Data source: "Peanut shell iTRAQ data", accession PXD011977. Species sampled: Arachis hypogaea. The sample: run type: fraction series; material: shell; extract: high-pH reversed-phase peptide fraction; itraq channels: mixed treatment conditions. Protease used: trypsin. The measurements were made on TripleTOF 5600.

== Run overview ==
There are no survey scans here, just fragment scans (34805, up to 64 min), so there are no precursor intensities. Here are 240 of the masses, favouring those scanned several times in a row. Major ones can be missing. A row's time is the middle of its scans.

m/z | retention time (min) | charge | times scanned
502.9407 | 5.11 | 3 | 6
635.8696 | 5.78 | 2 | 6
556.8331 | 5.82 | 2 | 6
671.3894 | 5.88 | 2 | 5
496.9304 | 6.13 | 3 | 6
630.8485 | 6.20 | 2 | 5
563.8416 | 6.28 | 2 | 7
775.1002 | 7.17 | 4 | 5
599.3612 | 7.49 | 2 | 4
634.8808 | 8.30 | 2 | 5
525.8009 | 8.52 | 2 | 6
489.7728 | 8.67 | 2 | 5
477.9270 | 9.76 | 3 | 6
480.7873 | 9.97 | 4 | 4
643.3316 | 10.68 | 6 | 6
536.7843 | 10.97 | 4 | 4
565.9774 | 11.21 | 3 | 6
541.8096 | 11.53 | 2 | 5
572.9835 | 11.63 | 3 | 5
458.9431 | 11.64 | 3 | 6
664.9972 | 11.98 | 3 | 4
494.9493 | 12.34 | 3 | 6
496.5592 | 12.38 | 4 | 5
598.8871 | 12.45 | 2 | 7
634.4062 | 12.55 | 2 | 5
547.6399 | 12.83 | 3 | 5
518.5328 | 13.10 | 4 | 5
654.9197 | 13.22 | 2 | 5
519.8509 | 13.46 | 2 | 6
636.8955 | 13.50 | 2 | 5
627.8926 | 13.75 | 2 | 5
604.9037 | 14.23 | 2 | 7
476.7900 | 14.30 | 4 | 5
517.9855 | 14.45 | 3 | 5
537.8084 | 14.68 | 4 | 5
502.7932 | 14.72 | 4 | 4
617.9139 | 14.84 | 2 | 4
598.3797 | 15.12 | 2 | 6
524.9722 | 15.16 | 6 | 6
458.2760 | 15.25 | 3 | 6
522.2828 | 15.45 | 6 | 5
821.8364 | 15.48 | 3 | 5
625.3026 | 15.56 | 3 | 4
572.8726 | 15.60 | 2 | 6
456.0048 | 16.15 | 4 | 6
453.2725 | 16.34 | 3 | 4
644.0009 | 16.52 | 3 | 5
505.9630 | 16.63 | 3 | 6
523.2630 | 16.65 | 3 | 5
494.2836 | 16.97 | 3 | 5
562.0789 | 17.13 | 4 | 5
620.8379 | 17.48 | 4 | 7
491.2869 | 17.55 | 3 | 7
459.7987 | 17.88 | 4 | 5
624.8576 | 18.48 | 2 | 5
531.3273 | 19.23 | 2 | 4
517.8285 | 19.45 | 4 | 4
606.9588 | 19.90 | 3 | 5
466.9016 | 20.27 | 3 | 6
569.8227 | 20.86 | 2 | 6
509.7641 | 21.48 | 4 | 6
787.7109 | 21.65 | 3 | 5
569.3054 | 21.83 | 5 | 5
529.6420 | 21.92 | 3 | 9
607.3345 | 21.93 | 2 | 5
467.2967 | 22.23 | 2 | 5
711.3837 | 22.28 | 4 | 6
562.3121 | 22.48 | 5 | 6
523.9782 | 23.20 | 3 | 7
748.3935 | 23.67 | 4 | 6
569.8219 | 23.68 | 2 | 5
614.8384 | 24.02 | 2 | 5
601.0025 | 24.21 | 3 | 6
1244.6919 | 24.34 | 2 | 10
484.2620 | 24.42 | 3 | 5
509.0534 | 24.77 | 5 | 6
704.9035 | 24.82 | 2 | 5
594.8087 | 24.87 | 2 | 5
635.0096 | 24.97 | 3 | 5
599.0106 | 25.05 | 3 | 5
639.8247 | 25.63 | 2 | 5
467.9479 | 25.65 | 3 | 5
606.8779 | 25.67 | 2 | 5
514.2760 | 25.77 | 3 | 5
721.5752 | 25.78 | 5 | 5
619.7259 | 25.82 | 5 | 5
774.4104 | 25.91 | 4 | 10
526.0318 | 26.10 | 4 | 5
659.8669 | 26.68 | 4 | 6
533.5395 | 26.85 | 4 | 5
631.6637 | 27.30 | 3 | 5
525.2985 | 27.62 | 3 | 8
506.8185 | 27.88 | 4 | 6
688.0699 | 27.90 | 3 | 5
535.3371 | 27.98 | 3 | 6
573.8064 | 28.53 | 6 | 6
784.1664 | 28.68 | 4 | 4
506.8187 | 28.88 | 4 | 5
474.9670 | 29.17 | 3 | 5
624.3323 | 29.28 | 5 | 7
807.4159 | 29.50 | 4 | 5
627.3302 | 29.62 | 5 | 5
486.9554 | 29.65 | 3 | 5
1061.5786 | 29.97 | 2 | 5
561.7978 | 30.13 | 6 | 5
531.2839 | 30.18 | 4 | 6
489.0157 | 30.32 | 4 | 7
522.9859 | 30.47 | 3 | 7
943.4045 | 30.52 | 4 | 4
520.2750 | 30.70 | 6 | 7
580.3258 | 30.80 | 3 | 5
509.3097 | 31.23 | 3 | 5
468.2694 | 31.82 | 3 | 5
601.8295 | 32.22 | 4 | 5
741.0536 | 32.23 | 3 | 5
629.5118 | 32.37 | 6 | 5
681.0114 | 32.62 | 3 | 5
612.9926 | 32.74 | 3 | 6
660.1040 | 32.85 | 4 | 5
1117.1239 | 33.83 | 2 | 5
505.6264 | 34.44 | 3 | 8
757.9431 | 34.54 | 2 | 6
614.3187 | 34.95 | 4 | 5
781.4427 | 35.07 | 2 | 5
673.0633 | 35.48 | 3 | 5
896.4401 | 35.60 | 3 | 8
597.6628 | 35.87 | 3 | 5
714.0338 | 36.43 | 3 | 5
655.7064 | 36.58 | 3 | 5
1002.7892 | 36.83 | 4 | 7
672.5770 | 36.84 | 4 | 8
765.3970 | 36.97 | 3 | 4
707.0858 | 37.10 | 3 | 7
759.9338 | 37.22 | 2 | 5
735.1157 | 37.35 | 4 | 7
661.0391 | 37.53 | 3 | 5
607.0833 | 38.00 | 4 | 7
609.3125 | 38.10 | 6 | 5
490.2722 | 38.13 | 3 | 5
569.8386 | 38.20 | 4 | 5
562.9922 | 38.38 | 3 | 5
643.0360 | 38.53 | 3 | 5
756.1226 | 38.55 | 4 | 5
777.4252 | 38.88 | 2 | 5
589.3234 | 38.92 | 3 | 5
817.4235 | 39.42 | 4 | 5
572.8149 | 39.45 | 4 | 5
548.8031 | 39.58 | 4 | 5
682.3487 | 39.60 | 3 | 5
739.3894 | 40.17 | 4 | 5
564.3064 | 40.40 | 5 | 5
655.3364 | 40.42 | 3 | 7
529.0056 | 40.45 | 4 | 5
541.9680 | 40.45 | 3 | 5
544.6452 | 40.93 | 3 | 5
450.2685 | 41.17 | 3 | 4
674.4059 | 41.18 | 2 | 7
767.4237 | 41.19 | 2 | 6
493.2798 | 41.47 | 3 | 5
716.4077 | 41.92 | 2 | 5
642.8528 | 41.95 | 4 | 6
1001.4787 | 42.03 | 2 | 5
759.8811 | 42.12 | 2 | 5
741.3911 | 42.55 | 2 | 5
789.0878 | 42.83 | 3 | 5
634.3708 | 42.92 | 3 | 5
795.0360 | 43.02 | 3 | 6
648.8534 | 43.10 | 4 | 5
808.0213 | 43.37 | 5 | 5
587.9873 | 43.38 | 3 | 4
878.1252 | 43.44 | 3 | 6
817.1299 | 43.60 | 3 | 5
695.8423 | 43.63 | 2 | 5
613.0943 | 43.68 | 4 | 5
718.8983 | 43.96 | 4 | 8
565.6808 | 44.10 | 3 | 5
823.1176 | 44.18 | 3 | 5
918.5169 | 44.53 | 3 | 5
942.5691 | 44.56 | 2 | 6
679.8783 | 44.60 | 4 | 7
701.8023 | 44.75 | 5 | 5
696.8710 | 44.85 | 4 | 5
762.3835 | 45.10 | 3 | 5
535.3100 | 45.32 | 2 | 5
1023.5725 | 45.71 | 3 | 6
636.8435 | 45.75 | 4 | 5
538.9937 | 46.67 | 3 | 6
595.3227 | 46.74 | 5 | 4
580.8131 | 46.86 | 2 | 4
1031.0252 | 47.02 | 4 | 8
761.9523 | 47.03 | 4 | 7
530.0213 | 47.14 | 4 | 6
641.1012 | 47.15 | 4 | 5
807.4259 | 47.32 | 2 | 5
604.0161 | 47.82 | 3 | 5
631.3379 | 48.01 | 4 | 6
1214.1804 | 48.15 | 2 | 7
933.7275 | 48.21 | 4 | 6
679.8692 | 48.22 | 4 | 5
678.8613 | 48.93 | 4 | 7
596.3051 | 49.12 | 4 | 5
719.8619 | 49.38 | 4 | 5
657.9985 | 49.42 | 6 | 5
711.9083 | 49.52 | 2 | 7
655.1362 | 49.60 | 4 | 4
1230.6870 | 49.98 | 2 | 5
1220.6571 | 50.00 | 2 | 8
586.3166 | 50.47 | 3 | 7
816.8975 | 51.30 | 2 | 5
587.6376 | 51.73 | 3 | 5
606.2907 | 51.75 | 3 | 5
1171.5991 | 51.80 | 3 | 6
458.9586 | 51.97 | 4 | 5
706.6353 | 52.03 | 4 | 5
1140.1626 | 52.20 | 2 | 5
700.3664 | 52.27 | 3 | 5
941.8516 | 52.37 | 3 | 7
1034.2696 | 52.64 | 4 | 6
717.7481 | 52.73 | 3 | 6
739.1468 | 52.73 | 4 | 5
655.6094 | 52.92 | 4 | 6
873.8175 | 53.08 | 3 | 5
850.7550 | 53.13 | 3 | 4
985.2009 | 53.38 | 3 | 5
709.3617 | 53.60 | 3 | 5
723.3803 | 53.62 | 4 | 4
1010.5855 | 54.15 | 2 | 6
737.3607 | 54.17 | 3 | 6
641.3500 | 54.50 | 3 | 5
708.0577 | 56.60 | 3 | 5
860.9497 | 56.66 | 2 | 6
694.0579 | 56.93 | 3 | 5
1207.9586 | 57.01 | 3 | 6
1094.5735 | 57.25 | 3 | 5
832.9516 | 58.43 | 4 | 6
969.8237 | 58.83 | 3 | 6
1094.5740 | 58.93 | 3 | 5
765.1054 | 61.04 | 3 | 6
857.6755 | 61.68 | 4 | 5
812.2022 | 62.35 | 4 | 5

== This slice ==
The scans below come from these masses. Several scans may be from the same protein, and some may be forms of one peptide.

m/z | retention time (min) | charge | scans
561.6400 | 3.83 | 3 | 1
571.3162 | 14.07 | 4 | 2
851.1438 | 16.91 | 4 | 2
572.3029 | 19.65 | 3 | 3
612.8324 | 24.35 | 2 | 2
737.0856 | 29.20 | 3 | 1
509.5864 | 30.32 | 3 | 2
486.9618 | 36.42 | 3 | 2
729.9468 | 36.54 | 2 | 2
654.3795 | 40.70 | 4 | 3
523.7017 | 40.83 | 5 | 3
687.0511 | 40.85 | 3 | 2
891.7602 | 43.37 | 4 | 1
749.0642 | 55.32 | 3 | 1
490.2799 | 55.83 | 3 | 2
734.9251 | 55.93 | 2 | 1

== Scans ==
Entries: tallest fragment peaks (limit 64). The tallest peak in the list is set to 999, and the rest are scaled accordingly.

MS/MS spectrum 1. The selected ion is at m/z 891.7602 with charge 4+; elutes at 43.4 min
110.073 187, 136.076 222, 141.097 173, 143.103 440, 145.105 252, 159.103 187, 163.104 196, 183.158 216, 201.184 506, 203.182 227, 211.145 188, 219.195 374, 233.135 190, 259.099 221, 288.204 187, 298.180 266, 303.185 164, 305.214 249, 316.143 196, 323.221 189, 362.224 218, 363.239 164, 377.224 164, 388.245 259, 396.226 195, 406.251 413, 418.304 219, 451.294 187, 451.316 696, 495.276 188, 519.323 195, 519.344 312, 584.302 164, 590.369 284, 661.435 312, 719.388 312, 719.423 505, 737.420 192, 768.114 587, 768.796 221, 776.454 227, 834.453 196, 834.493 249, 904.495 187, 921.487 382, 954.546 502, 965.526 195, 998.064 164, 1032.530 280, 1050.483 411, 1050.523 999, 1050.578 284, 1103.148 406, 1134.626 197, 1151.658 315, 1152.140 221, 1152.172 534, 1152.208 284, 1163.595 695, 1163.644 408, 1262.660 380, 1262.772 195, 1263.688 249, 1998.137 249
Explained peaks: y1 +K[iTRAQ8plex] (451.32); y4^2 +NPI (388.25); y14^2 (954.55); y15^2 +S (998.06); y17^2 +PL (1103.15); y18^2 +P (1151.66); y18^3 (768.11); b1 +[iTRAQ8plex]-T (406.25); b2 +L (519.34); b3 +A (590.37); b4 +E (719.42); b5 +N[Deamidated] (834.45); b6 +S (921.49); b7 +E (1050.52); b8 +L (1163.60); b9 +V (1262.66); b7-H2O (1032.53); tag ion (305.21)
Best hit: [iTRAQ8plex]-TLAEN[Deamidated]SELVPPLSPGQEIIRPIENPIK[iTRAQ8plex] (90%)
Source protein: dihydroxy-acid dehydratase (Ahy_A04g021271, A0A445DJW8)

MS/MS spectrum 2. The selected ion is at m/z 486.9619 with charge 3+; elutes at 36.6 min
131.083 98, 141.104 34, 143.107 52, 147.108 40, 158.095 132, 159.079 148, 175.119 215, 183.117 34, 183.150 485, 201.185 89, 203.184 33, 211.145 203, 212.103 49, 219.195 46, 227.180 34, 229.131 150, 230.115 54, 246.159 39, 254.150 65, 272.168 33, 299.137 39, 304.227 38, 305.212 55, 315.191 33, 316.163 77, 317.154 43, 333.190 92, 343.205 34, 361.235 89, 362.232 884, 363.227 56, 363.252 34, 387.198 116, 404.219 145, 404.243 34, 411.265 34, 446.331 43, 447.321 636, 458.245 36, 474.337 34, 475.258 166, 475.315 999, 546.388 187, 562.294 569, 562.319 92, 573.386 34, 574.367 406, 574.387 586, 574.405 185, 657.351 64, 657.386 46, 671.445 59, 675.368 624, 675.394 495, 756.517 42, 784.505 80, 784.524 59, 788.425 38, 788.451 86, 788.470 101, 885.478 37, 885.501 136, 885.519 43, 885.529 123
Explained peaks: y1 +R (175.12); y2 +A (246.16); y3 +S (333.19); y4 +A (404.22); y5 +A (475.26); y6 +S (562.29); y7 +L (675.37); y8 +I (788.47); y9 +P (885.52); b1 +[iTRAQ8plex]-G (362.23); b2 +L (475.32); b3 +V (574.39); b4 +P (671.45); b5 +I (784.52); y1-NH3 (158.10); y2-NH3 (229.13); y3-NH3 (316.16); y4-NH3 (387.20); a2 (447.32); a3 (546.39); internal PI-CO (183.15); internal PI (211.15); internal SAA-H2O (212.10); internal SAA (230.12); tag ion (305.21)
Best hit: [iTRAQ8plex]-GLVPILSAASAR (99%)
Source protein: Pyruvate kinase (Ahy_A04g020321, A0A445DHF2)

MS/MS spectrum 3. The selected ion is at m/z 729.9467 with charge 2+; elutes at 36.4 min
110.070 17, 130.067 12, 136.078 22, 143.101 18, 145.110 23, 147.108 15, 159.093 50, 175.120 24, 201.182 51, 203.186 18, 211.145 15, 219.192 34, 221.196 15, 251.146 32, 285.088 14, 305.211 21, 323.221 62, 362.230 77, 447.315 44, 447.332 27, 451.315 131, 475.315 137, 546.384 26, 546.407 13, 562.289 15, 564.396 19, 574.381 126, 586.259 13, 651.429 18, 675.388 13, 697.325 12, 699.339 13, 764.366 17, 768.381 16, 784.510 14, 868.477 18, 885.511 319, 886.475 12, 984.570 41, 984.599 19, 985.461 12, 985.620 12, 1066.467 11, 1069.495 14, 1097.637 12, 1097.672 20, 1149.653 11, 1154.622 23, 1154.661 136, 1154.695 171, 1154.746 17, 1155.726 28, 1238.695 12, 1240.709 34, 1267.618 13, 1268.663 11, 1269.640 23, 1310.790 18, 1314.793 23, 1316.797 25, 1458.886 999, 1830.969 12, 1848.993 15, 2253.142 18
The same neutral mass as scan 2, in a different charge state and at about the same time. The peaks in common include scan 2's b1, b2, b3, b5, y1, y6 and y9.
Explained peaks: y1 +R (175.12); y6 (562.29); y7 +L (675.39); y9 +PI (885.51); y10 +V (984.57); y11 +L (1097.67); b1 +[iTRAQ8plex]-G (362.23); b2 +L (475.32); b3 +V (574.38); b5 +PI (784.51); y9-NH3 (868.48); a2 (447.32); a3 (546.38); precursor (1458.89); tag ion (305.21)
Best hit: [iTRAQ8plex]-GLVPILSAASAR (99%)
Source protein: Pyruvate kinase (Ahy_A04g020321, A0A445DHF2)

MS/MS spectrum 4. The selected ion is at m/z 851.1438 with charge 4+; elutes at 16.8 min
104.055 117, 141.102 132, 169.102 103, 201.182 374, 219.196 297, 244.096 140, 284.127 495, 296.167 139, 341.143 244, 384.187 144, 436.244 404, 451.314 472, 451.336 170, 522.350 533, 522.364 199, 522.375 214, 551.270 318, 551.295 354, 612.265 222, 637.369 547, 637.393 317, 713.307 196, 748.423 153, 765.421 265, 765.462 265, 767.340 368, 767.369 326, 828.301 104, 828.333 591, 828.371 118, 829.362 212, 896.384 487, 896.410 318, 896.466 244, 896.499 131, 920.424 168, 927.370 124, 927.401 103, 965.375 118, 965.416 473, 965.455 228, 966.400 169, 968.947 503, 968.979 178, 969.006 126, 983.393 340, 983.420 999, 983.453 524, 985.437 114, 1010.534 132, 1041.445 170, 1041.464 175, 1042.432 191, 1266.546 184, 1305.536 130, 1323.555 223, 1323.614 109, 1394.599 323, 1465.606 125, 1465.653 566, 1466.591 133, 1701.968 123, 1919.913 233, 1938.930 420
Explained peaks: y1 +K[iTRAQ8plex] (451.31); y2 +A (522.35); y3 +D (637.39); y5 +MQ (896.47); y6 +N (1010.53); y14^2 (920.42); y15^2 +P (968.98); b2 +[iTRAQ8plex]-MD (551.27); b4 +TD (767.37); b5 +E (896.41); b6 +S (983.42); b9 +PAD (1266.55); b10 +G (1323.56); b11 +A (1394.60); b12 +A (1465.65); y4-NH3 (748.42); y15-NH3 (1919.91); b6-H2O (965.42); b10-H2O (1305.54); internal PADG (341.14); M immonium (104.06)
Best hit: [iTRAQ8plex]-MDTDESPADGAAPPTSNDTDVNMQDAK[iTRAQ8plex] (99%)
Source protein: Uncharacterized protein (Ahy_A09g046565, A0A445BQ62)

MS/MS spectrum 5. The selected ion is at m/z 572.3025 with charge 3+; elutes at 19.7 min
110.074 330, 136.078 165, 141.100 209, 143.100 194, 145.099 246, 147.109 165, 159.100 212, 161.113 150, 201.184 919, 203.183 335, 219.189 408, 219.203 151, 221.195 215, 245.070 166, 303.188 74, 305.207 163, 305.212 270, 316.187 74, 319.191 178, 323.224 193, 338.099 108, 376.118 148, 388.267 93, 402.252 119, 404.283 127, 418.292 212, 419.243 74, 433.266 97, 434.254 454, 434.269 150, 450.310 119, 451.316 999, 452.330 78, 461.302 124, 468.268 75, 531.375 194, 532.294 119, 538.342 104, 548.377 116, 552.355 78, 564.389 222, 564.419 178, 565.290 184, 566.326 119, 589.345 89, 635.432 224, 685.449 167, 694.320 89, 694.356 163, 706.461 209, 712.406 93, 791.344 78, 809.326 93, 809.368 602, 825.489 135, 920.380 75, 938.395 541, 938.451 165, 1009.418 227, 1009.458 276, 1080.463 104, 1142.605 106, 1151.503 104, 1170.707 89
Explained peaks: y1 +K[iTRAQ8plex] (451.32); y2 +L (564.39); y3 +A (635.43); y4 +A (706.46); b1 +[iTRAQ8plex]-E (434.25); b2 +M (565.29); b3 +E (694.32); b4 +D (809.37); b5 +E (938.40); b6 +A (1009.46); b7 +A (1080.46); b8 +A (1151.50); b4-H2O (791.34); b5-H2O (920.38); tag ion (305.21)
Best hit: [iTRAQ8plex]-EMEDEAAALK[iTRAQ8plex] (99%)
Source protein: RRM domain-containing protein (Ahy_A03g010582, A0A445DMT5)

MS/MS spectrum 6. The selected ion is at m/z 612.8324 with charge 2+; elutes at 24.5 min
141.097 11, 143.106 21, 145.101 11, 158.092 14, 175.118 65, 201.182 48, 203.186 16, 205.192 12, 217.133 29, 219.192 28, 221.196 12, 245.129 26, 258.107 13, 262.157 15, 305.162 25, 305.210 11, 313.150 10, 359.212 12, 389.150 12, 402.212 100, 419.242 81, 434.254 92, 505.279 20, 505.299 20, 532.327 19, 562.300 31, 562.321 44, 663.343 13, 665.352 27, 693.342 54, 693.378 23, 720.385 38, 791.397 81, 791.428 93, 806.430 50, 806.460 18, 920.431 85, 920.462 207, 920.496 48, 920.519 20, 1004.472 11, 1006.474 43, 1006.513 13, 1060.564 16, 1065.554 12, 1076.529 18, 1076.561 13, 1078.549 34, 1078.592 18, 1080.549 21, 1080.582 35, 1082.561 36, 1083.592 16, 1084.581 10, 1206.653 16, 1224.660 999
Explained peaks: y1 +R (175.12); y3 +PF (419.24); y4 +I (532.33); y6 +GM (720.39); y7 +A (791.43); b1 +[iTRAQ8plex]-E (434.25); b2 +A (505.30); b3 +G (562.32); b4 +M (693.34); b5 +I (806.43); y1-NH3 (158.09); y2-NH3 (305.16); y3-NH3 (402.21)
Best hit: [iTRAQ8plex]-EAGMIPFR (99%)
Source protein: dihydroxy-acid dehydratase (Ahy_A04g021271, A0A445DJW8)

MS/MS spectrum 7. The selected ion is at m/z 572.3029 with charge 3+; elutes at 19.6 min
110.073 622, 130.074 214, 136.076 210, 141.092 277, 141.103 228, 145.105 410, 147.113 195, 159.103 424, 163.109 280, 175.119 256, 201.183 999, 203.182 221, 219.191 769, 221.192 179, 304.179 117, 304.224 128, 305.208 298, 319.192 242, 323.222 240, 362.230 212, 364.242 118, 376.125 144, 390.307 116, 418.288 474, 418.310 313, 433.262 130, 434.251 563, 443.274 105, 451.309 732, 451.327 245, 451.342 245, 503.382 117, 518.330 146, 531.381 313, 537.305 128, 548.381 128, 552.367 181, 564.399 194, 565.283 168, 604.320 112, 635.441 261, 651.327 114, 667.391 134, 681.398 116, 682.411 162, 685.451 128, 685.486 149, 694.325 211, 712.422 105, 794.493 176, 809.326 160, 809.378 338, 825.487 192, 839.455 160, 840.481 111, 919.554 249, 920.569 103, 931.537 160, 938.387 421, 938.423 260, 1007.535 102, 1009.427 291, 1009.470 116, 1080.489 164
The same precursor as scan 5 and at about the same time. The peaks in common include that scan's b1, b3, b4, y1, y2 and y3.
Explained peaks: y1 +K[iTRAQ8plex] (451.33); y2 +L (564.40); y3 +A (635.44); b1 +[iTRAQ8plex]-E (434.25); b3 +ME (694.33); b4 +D (809.38); b5 +E (938.42); b6 +A (1009.43); b7 +A (1080.49); a2 (537.31)
Best hit: [iTRAQ8plex]-EMEDEAAALK[iTRAQ8plex] (99%)
Source protein: RRM domain-containing protein (Ahy_A03g010582, A0A445DMT5)

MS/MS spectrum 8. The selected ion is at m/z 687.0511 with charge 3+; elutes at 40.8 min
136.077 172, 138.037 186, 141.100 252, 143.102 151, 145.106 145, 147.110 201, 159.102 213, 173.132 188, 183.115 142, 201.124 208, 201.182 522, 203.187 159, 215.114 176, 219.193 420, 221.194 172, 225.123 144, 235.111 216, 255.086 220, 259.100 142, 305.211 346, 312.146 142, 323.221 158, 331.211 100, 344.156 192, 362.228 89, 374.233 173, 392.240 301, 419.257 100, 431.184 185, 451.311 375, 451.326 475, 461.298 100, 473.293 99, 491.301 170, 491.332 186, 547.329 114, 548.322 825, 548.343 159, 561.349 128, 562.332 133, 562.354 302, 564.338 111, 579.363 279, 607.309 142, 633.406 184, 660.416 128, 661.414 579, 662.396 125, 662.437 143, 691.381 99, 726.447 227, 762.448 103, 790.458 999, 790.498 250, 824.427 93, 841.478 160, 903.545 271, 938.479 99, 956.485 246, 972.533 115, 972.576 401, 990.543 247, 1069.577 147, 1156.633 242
Explained peaks: y1 +K[iTRAQ8plex] (451.31); y3 +FQ (726.45); y4 +D (841.48); y5 +D (956.49); y6 +L (1069.58); y7 +S (1156.63); b1 +[iTRAQ8plex]-S (392.24); b3 +VG (548.34); b4 +I (661.41); b5 +E (790.46); b6 +L (903.55); y2-NH3 (562.35); y5-H2O (938.48); b2-H2O (473.29); b7-H2O (972.58); tag ion (305.21)
Best hit: [iTRAQ8plex]-SVGIELSLDDFQK[iTRAQ8plex] (99%)
Source protein: dihydroxy-acid dehydratase (Ahy_A04g021271, A0A445DJW8)

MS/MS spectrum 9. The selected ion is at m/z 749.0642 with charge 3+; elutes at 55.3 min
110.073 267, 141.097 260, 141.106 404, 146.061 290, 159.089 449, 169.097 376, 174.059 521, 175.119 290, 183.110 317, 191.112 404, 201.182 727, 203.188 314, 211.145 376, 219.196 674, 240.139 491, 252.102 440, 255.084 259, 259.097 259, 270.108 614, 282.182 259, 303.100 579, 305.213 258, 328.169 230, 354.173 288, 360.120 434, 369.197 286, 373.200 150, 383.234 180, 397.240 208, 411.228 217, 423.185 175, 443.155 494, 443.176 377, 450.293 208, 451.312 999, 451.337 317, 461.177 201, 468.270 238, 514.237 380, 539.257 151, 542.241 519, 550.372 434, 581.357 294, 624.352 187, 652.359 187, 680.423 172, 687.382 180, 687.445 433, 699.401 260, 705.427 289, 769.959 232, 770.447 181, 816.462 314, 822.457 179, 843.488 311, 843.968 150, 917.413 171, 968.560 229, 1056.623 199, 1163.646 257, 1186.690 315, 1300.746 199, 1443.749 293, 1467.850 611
Explained peaks: y1 +K[iTRAQ8plex] (451.31); y3 +HV (687.45); y7 (1186.69); y10 +PAL (1467.85); y11^2 +A (769.96); y12^2 +F (843.49); b1 +[Acetyl]-M (174.06); b2 +E (303.10); b3 +G (360.12); b4 +T (461.18); b4-H2O (443.16); a1 (146.06); internal PAL (282.18); internal PALE (411.23); H immonium (110.07); tag ion (305.21)
Best hit: [Acetyl]-MEGTVFAPALEQLEHVK[iTRAQ8plex] (99%)
Source protein: Glycolipid transfer protein domain-containing protein (Ahy_B02g059654, A0A445AGY0)

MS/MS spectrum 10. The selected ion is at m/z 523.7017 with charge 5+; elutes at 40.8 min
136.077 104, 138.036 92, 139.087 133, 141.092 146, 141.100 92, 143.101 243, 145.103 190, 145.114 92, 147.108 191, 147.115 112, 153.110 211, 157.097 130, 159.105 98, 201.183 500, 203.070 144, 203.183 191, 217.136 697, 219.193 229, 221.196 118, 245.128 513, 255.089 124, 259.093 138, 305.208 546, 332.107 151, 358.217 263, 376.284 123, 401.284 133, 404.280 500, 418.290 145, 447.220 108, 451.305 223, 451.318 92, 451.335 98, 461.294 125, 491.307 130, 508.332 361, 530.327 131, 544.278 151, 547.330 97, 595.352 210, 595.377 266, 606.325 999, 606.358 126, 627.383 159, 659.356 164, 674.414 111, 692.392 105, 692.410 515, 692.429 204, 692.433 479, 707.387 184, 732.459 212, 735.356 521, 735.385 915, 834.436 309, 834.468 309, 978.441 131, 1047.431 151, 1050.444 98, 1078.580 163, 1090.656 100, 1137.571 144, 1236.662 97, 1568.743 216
Explained peaks: y1 +K[iTRAQ8plex] (451.32); y2 +G (508.33); y3 +S (595.38); y4 +P (692.43); y12^3 (627.38); b1 +[iTRAQ8plex]-V (404.28); b2 +S (491.31); b4 +DE (735.39); b5 +V (834.44); b7 +PF (1078.58); y4-H2O (674.41); a1 (376.28); a4 (707.39); internal SDE (332.11); internal FLAD (447.22); internal PFLAD (544.28); internal ADLK[iTRAQ8plex] (732.46)
Best hit: [iTRAQ8plex]-VSDEVPFLADLK[iTRAQ8plex]PSGK[iTRAQ8plex] (99%)
Source protein: dihydroxy-acid dehydratase (Ahy_A04g021271, A0A445DJW8)

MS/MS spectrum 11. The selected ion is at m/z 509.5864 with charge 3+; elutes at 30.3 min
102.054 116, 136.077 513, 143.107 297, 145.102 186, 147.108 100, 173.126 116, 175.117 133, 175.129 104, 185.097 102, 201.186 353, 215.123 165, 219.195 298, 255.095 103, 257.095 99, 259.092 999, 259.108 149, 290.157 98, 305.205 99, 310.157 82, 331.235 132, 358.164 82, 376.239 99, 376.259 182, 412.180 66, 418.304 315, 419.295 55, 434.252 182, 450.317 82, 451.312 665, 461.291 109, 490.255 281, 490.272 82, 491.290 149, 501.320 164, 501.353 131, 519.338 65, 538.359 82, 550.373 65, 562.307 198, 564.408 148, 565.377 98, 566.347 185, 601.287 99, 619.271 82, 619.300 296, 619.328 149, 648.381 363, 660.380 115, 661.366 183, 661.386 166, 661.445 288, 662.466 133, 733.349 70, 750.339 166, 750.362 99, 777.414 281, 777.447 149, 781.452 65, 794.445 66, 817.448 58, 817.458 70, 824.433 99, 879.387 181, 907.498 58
Explained peaks: y1 +R (175.12); y4 +SID (490.26); y5 +E (619.30); y5^2 (310.16); y6 +M (750.34); y7 +E (879.39); b1 +[iTRAQ8plex]-L (418.30); b2 +T (519.34); b3 +E (648.38); b4 +E (777.41); y5-H2O (601.29); b2-H2O (501.32); E immonium (102.05)
Best hit: [iTRAQ8plex]-LTEEMESIDR (95%)
Source protein: Prokaryotic-type class I peptide chain release factors domain-containing protein (Ahy_A04g017987, A0A445DCM6)

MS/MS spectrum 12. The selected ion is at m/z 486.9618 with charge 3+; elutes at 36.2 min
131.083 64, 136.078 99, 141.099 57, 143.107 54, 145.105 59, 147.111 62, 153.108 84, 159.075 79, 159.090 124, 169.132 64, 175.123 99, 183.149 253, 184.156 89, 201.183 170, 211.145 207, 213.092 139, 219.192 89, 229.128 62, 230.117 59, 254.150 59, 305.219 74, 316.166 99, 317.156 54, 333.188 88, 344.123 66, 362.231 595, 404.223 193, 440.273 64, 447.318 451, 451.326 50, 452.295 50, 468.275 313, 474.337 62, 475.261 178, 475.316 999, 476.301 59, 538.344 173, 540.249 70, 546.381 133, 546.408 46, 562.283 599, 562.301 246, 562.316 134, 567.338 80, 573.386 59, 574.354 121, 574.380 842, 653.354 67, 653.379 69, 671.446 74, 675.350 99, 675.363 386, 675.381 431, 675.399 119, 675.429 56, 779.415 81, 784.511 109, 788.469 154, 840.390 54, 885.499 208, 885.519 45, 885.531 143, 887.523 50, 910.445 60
The same precursor as scan 2 and at about the same time. The peaks in common include that scan's b5, y3, y4, y5, y6, y7, y8 and y9.
Explained peaks: y3 +SAR (333.19); y4 +A (404.22); y5 +A (475.26); y6 +S (562.30); y7 +L (675.38); y8 +I (788.47); y9 +P (885.52); b1 +[iTRAQ8plex]-G (362.23); b2 +L (475.32); b3 +V (574.38); b4 +P (671.45); b5 +I (784.51); y2-NH3 (229.13); y3-NH3 (316.17); a2 (447.32); internal SA-CO (131.08); internal SA (159.08); internal PI-CO (183.15); internal PI (211.15)
Best hit: [iTRAQ8plex]-GLVPILSAASAR (99%)
Source protein: Pyruvate kinase (Ahy_A04g020321, A0A445DHF2)

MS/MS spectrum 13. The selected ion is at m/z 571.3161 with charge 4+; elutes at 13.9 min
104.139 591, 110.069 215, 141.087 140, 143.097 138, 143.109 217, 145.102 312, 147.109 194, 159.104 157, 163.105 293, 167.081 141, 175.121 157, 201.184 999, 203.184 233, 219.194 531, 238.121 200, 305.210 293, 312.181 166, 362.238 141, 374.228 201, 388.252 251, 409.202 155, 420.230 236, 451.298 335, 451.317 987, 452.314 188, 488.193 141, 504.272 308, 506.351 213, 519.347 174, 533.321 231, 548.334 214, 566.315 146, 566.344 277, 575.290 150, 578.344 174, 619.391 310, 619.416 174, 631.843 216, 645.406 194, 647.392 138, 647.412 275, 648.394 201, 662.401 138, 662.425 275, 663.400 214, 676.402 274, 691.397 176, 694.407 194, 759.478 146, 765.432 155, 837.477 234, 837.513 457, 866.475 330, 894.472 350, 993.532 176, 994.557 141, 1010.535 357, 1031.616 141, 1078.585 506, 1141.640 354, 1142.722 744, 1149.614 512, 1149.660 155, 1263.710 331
Explained peaks: y1 +K[iTRAQ8plex] (451.32); y2 +D (566.34); y3 +Q (694.41); y4 +A (765.43); b2 +[iTRAQ8plex]-DL (533.32); b5 +HSH (894.47); b7 +LA (1078.59); b8 +A (1149.61); y2-H2O (548.33); y3-H2O (676.40); y14-H2O^2 (866.48); b8-H2O^2 (566.32); precursor^2 (1141.64); H immonium (110.07); tag ion (305.21)
Best hit: [iTRAQ8plex]-DLHSHLAALPASAQDK[iTRAQ8plex] (95%)
Source protein: Methionyl-tRNA formyltransferase (Ahy_B05g074422, A0A444YZ54)

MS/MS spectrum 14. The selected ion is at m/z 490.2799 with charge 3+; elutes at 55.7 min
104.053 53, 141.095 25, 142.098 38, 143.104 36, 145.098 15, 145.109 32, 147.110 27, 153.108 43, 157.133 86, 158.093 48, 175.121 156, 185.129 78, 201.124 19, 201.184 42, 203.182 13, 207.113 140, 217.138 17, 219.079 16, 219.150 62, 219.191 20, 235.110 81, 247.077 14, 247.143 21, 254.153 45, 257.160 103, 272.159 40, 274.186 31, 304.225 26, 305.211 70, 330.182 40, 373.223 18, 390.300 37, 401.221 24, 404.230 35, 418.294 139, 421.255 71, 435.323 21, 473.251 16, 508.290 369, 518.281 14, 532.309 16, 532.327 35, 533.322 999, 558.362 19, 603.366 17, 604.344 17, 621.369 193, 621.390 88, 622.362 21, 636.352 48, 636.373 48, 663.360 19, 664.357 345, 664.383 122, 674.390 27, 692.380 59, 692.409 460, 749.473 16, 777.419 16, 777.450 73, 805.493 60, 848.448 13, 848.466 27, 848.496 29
Explained peaks: y1 +R (175.12); y2 +V (274.19); y3 +F (421.26); y4 +S (508.29); y5 +L (621.37); y6 +A (692.41); y7 +I (805.49); b1 +[iTRAQ8plex]-I (418.29); b2 +D (533.32); b3 +M (664.36); b4 +I (777.45); b5 +A (848.50); y1-NH3 (158.09); y2-NH3 (257.16); y3-NH3 (404.23); y5-H2O (603.37); y5-NH3 (604.34); y6-H2O (674.39); a1 (390.30); a3 (636.37); internal IA-CO (157.13); internal IA (185.13); internal LS (201.12); internal SF-CO (207.11); internal DM-CO (219.08); internal FV-CO (219.15); internal SF (235.11); internal DM (247.08); internal FV (247.14); internal ALS (272.16); M immonium (104.05); tag ion (305.21)
Best hit: [iTRAQ8plex]-IDMIALSFVR (99%)
Source protein: Pyruvate kinase (Ahy_A04g020321, A0A445DHF2)

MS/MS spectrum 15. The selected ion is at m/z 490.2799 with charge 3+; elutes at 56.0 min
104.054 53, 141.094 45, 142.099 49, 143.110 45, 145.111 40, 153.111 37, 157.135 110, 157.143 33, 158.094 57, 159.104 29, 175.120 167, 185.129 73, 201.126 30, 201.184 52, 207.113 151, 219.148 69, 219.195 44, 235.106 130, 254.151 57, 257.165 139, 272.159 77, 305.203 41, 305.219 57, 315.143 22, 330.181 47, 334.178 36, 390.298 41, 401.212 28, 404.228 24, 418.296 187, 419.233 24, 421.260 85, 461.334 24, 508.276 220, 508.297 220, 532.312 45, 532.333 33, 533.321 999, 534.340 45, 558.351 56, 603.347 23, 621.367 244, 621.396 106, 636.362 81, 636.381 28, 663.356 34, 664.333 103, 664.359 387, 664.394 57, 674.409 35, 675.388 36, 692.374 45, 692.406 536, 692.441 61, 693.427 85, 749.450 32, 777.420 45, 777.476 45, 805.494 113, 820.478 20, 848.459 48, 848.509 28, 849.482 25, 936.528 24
The same precursor as scan 14 and at about the same time. Recurring here: scan 14's b2, b3, y1, y3, y4, y5, y6 and y7.
Explained peaks: y1 +R (175.12); y3 +FV (421.26); y4 +S (508.30); y5 +L (621.37); y6 +A (692.41); y7 +I (805.49); y8 +M (936.53); b1 +[iTRAQ8plex]-I (418.30); b2 +D (533.32); b3 +M (664.36); y1-NH3 (158.09); y2-NH3 (257.17); y3-NH3 (404.23); y6-H2O (674.41); y6-NH3 (675.39); a1 (390.30); a3 (636.36); internal IA-CO (157.14); internal IA (185.13); internal SF-CO (207.11); internal SF (235.11); internal ALS-H2O (254.15); internal ALS (272.16); M immonium (104.05)
Best hit: [iTRAQ8plex]-IDMIALSFVR (99%)
Source protein: Pyruvate kinase (Ahy_A04g020321, A0A445DHF2)

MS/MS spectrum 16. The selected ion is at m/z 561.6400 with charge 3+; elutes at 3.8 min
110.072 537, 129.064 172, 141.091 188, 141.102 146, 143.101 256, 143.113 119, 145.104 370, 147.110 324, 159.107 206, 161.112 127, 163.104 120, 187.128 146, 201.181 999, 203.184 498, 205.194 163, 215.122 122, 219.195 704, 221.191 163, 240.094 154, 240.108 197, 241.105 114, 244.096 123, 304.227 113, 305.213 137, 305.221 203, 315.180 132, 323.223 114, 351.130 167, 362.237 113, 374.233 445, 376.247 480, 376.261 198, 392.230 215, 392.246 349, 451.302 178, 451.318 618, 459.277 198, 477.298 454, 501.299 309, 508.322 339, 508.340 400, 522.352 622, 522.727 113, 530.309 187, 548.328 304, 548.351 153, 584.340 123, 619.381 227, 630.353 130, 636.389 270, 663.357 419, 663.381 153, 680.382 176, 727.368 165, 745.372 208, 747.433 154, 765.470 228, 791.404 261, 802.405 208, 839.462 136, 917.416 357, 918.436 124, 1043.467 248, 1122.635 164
Explained peaks: y1 +K[iTRAQ8plex] (451.32); y2 +G (508.34); y3 +Q (636.39); b1 +[iTRAQ8plex]-A (376.25); b2 +T (477.30); b3 +A (548.33); b4 +D (663.36); b5 +Q (791.40); y3-NH3 (619.38); y4-NH3 (747.43); b2-H2O (459.28); tag ion (305.21)
Best hit: [iTRAQ8plex]-ATADQQQQGK[iTRAQ8plex] (99%)
Source protein: PGR5-like protein (Ahy_A01g002316, A0A445EQI1)

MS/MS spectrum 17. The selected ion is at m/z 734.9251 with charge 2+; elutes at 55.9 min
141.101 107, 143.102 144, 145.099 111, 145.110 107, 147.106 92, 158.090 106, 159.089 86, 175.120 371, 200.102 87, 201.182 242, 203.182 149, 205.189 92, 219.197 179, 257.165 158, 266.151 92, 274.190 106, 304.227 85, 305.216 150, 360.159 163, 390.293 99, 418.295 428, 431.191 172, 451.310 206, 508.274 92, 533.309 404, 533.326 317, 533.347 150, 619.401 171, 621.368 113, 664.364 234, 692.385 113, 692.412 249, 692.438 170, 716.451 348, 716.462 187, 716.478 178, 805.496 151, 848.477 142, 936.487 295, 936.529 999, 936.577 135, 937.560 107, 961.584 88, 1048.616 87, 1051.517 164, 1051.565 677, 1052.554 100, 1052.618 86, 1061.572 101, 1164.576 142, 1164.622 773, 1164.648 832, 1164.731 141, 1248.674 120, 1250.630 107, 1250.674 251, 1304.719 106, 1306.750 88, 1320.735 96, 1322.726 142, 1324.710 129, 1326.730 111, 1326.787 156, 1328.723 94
Same neutral mass as scan 14, at another charge and at about the same time. The peaks in common include that scan's b2, b3, b5, y1, y2, y5, y6 and y7.
Explained peaks: y1 +R (175.12); y2 +V (274.19); y5 +LSF (621.37); y6 +A (692.41); y7 +I (805.50); y8 +M (936.53); y9 +D (1051.57); b1 +[iTRAQ8plex]-I (418.30); b2 +D (533.33); b3 +M (664.36); b5 +IA (848.48); b6 +L (961.58); b7 +S (1048.62); y1-NH3 (158.09); y2-NH3 (257.17); internal DMI (360.16); tag ion (305.22)
Best hit: [iTRAQ8plex]-IDMIALSFVR (99%)
Source protein: Pyruvate kinase (Ahy_A04g020321, A0A445DHF2)

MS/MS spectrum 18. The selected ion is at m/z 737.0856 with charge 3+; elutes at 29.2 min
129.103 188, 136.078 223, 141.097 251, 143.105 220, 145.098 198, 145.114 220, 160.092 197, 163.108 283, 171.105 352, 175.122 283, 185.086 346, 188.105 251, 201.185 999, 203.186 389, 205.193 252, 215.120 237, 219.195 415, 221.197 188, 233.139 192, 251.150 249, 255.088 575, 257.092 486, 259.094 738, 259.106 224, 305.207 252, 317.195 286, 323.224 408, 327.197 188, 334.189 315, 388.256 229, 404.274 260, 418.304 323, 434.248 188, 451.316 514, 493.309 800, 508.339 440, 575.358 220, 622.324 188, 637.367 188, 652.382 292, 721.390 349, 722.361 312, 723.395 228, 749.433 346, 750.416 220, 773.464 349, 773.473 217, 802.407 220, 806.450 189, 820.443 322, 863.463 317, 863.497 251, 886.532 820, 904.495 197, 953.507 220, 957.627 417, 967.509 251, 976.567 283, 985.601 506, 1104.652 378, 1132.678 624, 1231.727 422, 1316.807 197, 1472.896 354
Explained peaks: nothing assigned
Best hit: no confident match

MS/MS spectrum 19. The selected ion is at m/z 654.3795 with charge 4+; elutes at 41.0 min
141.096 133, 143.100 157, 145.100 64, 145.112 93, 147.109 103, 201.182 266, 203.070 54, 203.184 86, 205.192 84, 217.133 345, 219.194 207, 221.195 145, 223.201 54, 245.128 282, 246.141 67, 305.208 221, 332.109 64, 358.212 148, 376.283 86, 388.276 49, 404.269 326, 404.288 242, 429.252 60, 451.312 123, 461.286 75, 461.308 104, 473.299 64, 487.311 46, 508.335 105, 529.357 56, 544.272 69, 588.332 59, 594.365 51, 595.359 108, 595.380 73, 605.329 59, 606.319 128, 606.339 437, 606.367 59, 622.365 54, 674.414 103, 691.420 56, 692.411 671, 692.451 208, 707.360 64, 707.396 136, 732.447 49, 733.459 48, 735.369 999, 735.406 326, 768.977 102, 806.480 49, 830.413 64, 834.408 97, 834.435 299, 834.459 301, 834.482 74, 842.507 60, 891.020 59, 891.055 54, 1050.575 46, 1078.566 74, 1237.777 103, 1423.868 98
Same neutral mass as scan 10, in a different charge state and at about the same time. Recurring here: that scan's b1, b4, b7, y1, y2 and y3.
Explained peaks: y1 +K[iTRAQ8plex] (451.31); y2 +G (508.34); y3 +S (595.38); y8 (1423.87); y9^2 +L (768.98); y10^2 +F (842.51); y11^2 +P (891.06); y11^3 (594.37); b1 +[iTRAQ8plex]-V (404.29); b3 +SD (606.34); b4 +E (735.37); b5 +V (834.46); b7 +PF (1078.57); y4-H2O (674.41); b2-H2O (473.30); b3-H2O (588.33); a1 (376.28); a7 (1050.58); internal SDE (332.11); internal PFL (358.21); internal PFLAD (544.27)
Best hit: [iTRAQ8plex]-VSDEVPFLADLK[iTRAQ8plex]PSGK[iTRAQ8plex] (99%)
Source protein: dihydroxy-acid dehydratase (Ahy_A04g021271, A0A445DJW8)

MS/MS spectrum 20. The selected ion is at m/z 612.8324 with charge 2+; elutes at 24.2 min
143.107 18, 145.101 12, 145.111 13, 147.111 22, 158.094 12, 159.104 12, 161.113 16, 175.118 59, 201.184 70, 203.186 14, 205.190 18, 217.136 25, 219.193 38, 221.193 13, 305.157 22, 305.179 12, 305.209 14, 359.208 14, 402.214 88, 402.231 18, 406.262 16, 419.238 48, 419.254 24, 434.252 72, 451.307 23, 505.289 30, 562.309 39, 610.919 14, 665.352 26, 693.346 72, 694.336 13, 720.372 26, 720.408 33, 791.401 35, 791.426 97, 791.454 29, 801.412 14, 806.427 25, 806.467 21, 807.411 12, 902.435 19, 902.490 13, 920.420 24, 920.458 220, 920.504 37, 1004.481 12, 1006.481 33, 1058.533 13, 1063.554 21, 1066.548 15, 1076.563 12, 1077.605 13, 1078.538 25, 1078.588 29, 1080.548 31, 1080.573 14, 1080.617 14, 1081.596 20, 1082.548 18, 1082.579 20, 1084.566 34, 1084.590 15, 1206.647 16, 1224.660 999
Same precursor as scan 6 and at about the same time. The peaks in common include that scan's b1, b2, b3, b4, b5, y1, y3 and y7.
Explained peaks: y1 +R (175.12); y3 +PF (419.24); y7 (791.43); b1 +[iTRAQ8plex]-E (434.25); b2 +A (505.29); b3 +G (562.31); b4 +M (693.35); b5 +I (806.43); y1-NH3 (158.09); y2-NH3 (305.16); y3-NH3 (402.21); a1 (406.26); a4 (665.35); precursor (1224.66); tag ion (305.21)
Best hit: [iTRAQ8plex]-EAGMIPFR (99%)
Source protein: dihydroxy-acid dehydratase (Ahy_A04g021271, A0A445DJW8)

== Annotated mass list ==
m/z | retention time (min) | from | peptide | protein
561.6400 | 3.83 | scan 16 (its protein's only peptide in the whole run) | [iTRAQ8plex]-ATADQQQQGK[iTRAQ8plex] | PGR5-like protein (A0A445EQI1) (rests on one peptide)
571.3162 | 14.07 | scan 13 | [iTRAQ8plex]-DLHSHLAALPASAQDK[iTRAQ8plex] | Methionyl-tRNA formyltransferase (A0A444YZ54)
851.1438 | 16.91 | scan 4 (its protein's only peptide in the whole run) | [iTRAQ8plex]-MDTDESPADGAAPPTSNDTDVNMQDAK[iTRAQ8plex] | Uncharacterized protein (A0A445BQ62) (rests on one peptide)
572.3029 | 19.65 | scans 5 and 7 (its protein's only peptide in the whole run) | [iTRAQ8plex]-EMEDEAAALK[iTRAQ8plex] | RRM domain-containing protein (A0A445DMT5) (rests on one peptide)
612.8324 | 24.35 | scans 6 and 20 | [iTRAQ8plex]-EAGMIPFR | dihydroxy-acid dehydratase (A0A445DJW8)
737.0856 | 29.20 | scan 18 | unlabelled | -
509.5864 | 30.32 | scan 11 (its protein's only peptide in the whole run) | [iTRAQ8plex]-LTEEMESIDR | Prokaryotic-type class I peptide chain release factors domain-containing protein (A0A445DCM6) (rests on one peptide)
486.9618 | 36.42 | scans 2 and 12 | [iTRAQ8plex]-GLVPILSAASAR | Pyruvate kinase (A0A445DHF2)
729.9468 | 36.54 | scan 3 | [iTRAQ8plex]-GLVPILSAASAR | Pyruvate kinase (A0A445DHF2)
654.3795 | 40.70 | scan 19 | [iTRAQ8plex]-VSDEVPFLADLK[iTRAQ8plex]PSGK[iTRAQ8plex] | dihydroxy-acid dehydratase (A0A445DJW8)
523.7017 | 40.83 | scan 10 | [iTRAQ8plex]-VSDEVPFLADLK[iTRAQ8plex]PSGK[iTRAQ8plex] | dihydroxy-acid dehydratase (A0A445DJW8)
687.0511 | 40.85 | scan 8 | [iTRAQ8plex]-SVGIELSLDDFQK[iTRAQ8plex] | dihydroxy-acid dehydratase (A0A445DJW8)
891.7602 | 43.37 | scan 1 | [iTRAQ8plex]-TLAEN[Deamidated]SELVPPLSPGQEIIRPIENPIK[iTRAQ8plex] | dihydroxy-acid dehydratase (A0A445DJW8)
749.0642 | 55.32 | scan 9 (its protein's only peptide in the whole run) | [Acetyl]-MEGTVFAPALEQLEHVK[iTRAQ8plex] | Glycolipid transfer protein domain-containing protein (A0A445AGY0) (rests on one peptide)
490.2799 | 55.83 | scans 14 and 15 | [iTRAQ8plex]-IDMIALSFVR | Pyruvate kinase (A0A445DHF2)
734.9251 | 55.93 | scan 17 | [iTRAQ8plex]-IDMIALSFVR | Pyruvate kinase (A0A445DHF2)

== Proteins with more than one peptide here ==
- Scans 1, 6, 8, 10, 19 and 20: 4 peptides of dihydroxy-acid dehydratase (Ahy_A04g021271, A0A445DJW8). These scans cover residues 115-122, 332-360 and 396-422 of its 606 residues.
- Scans 2, 3, 12, 14, 15 and 17: 2 peptides of Pyruvate kinase (Ahy_A04g020321, A0A445DHF2). These scans cover residues 204-213 and 448-459 of its 507 residues.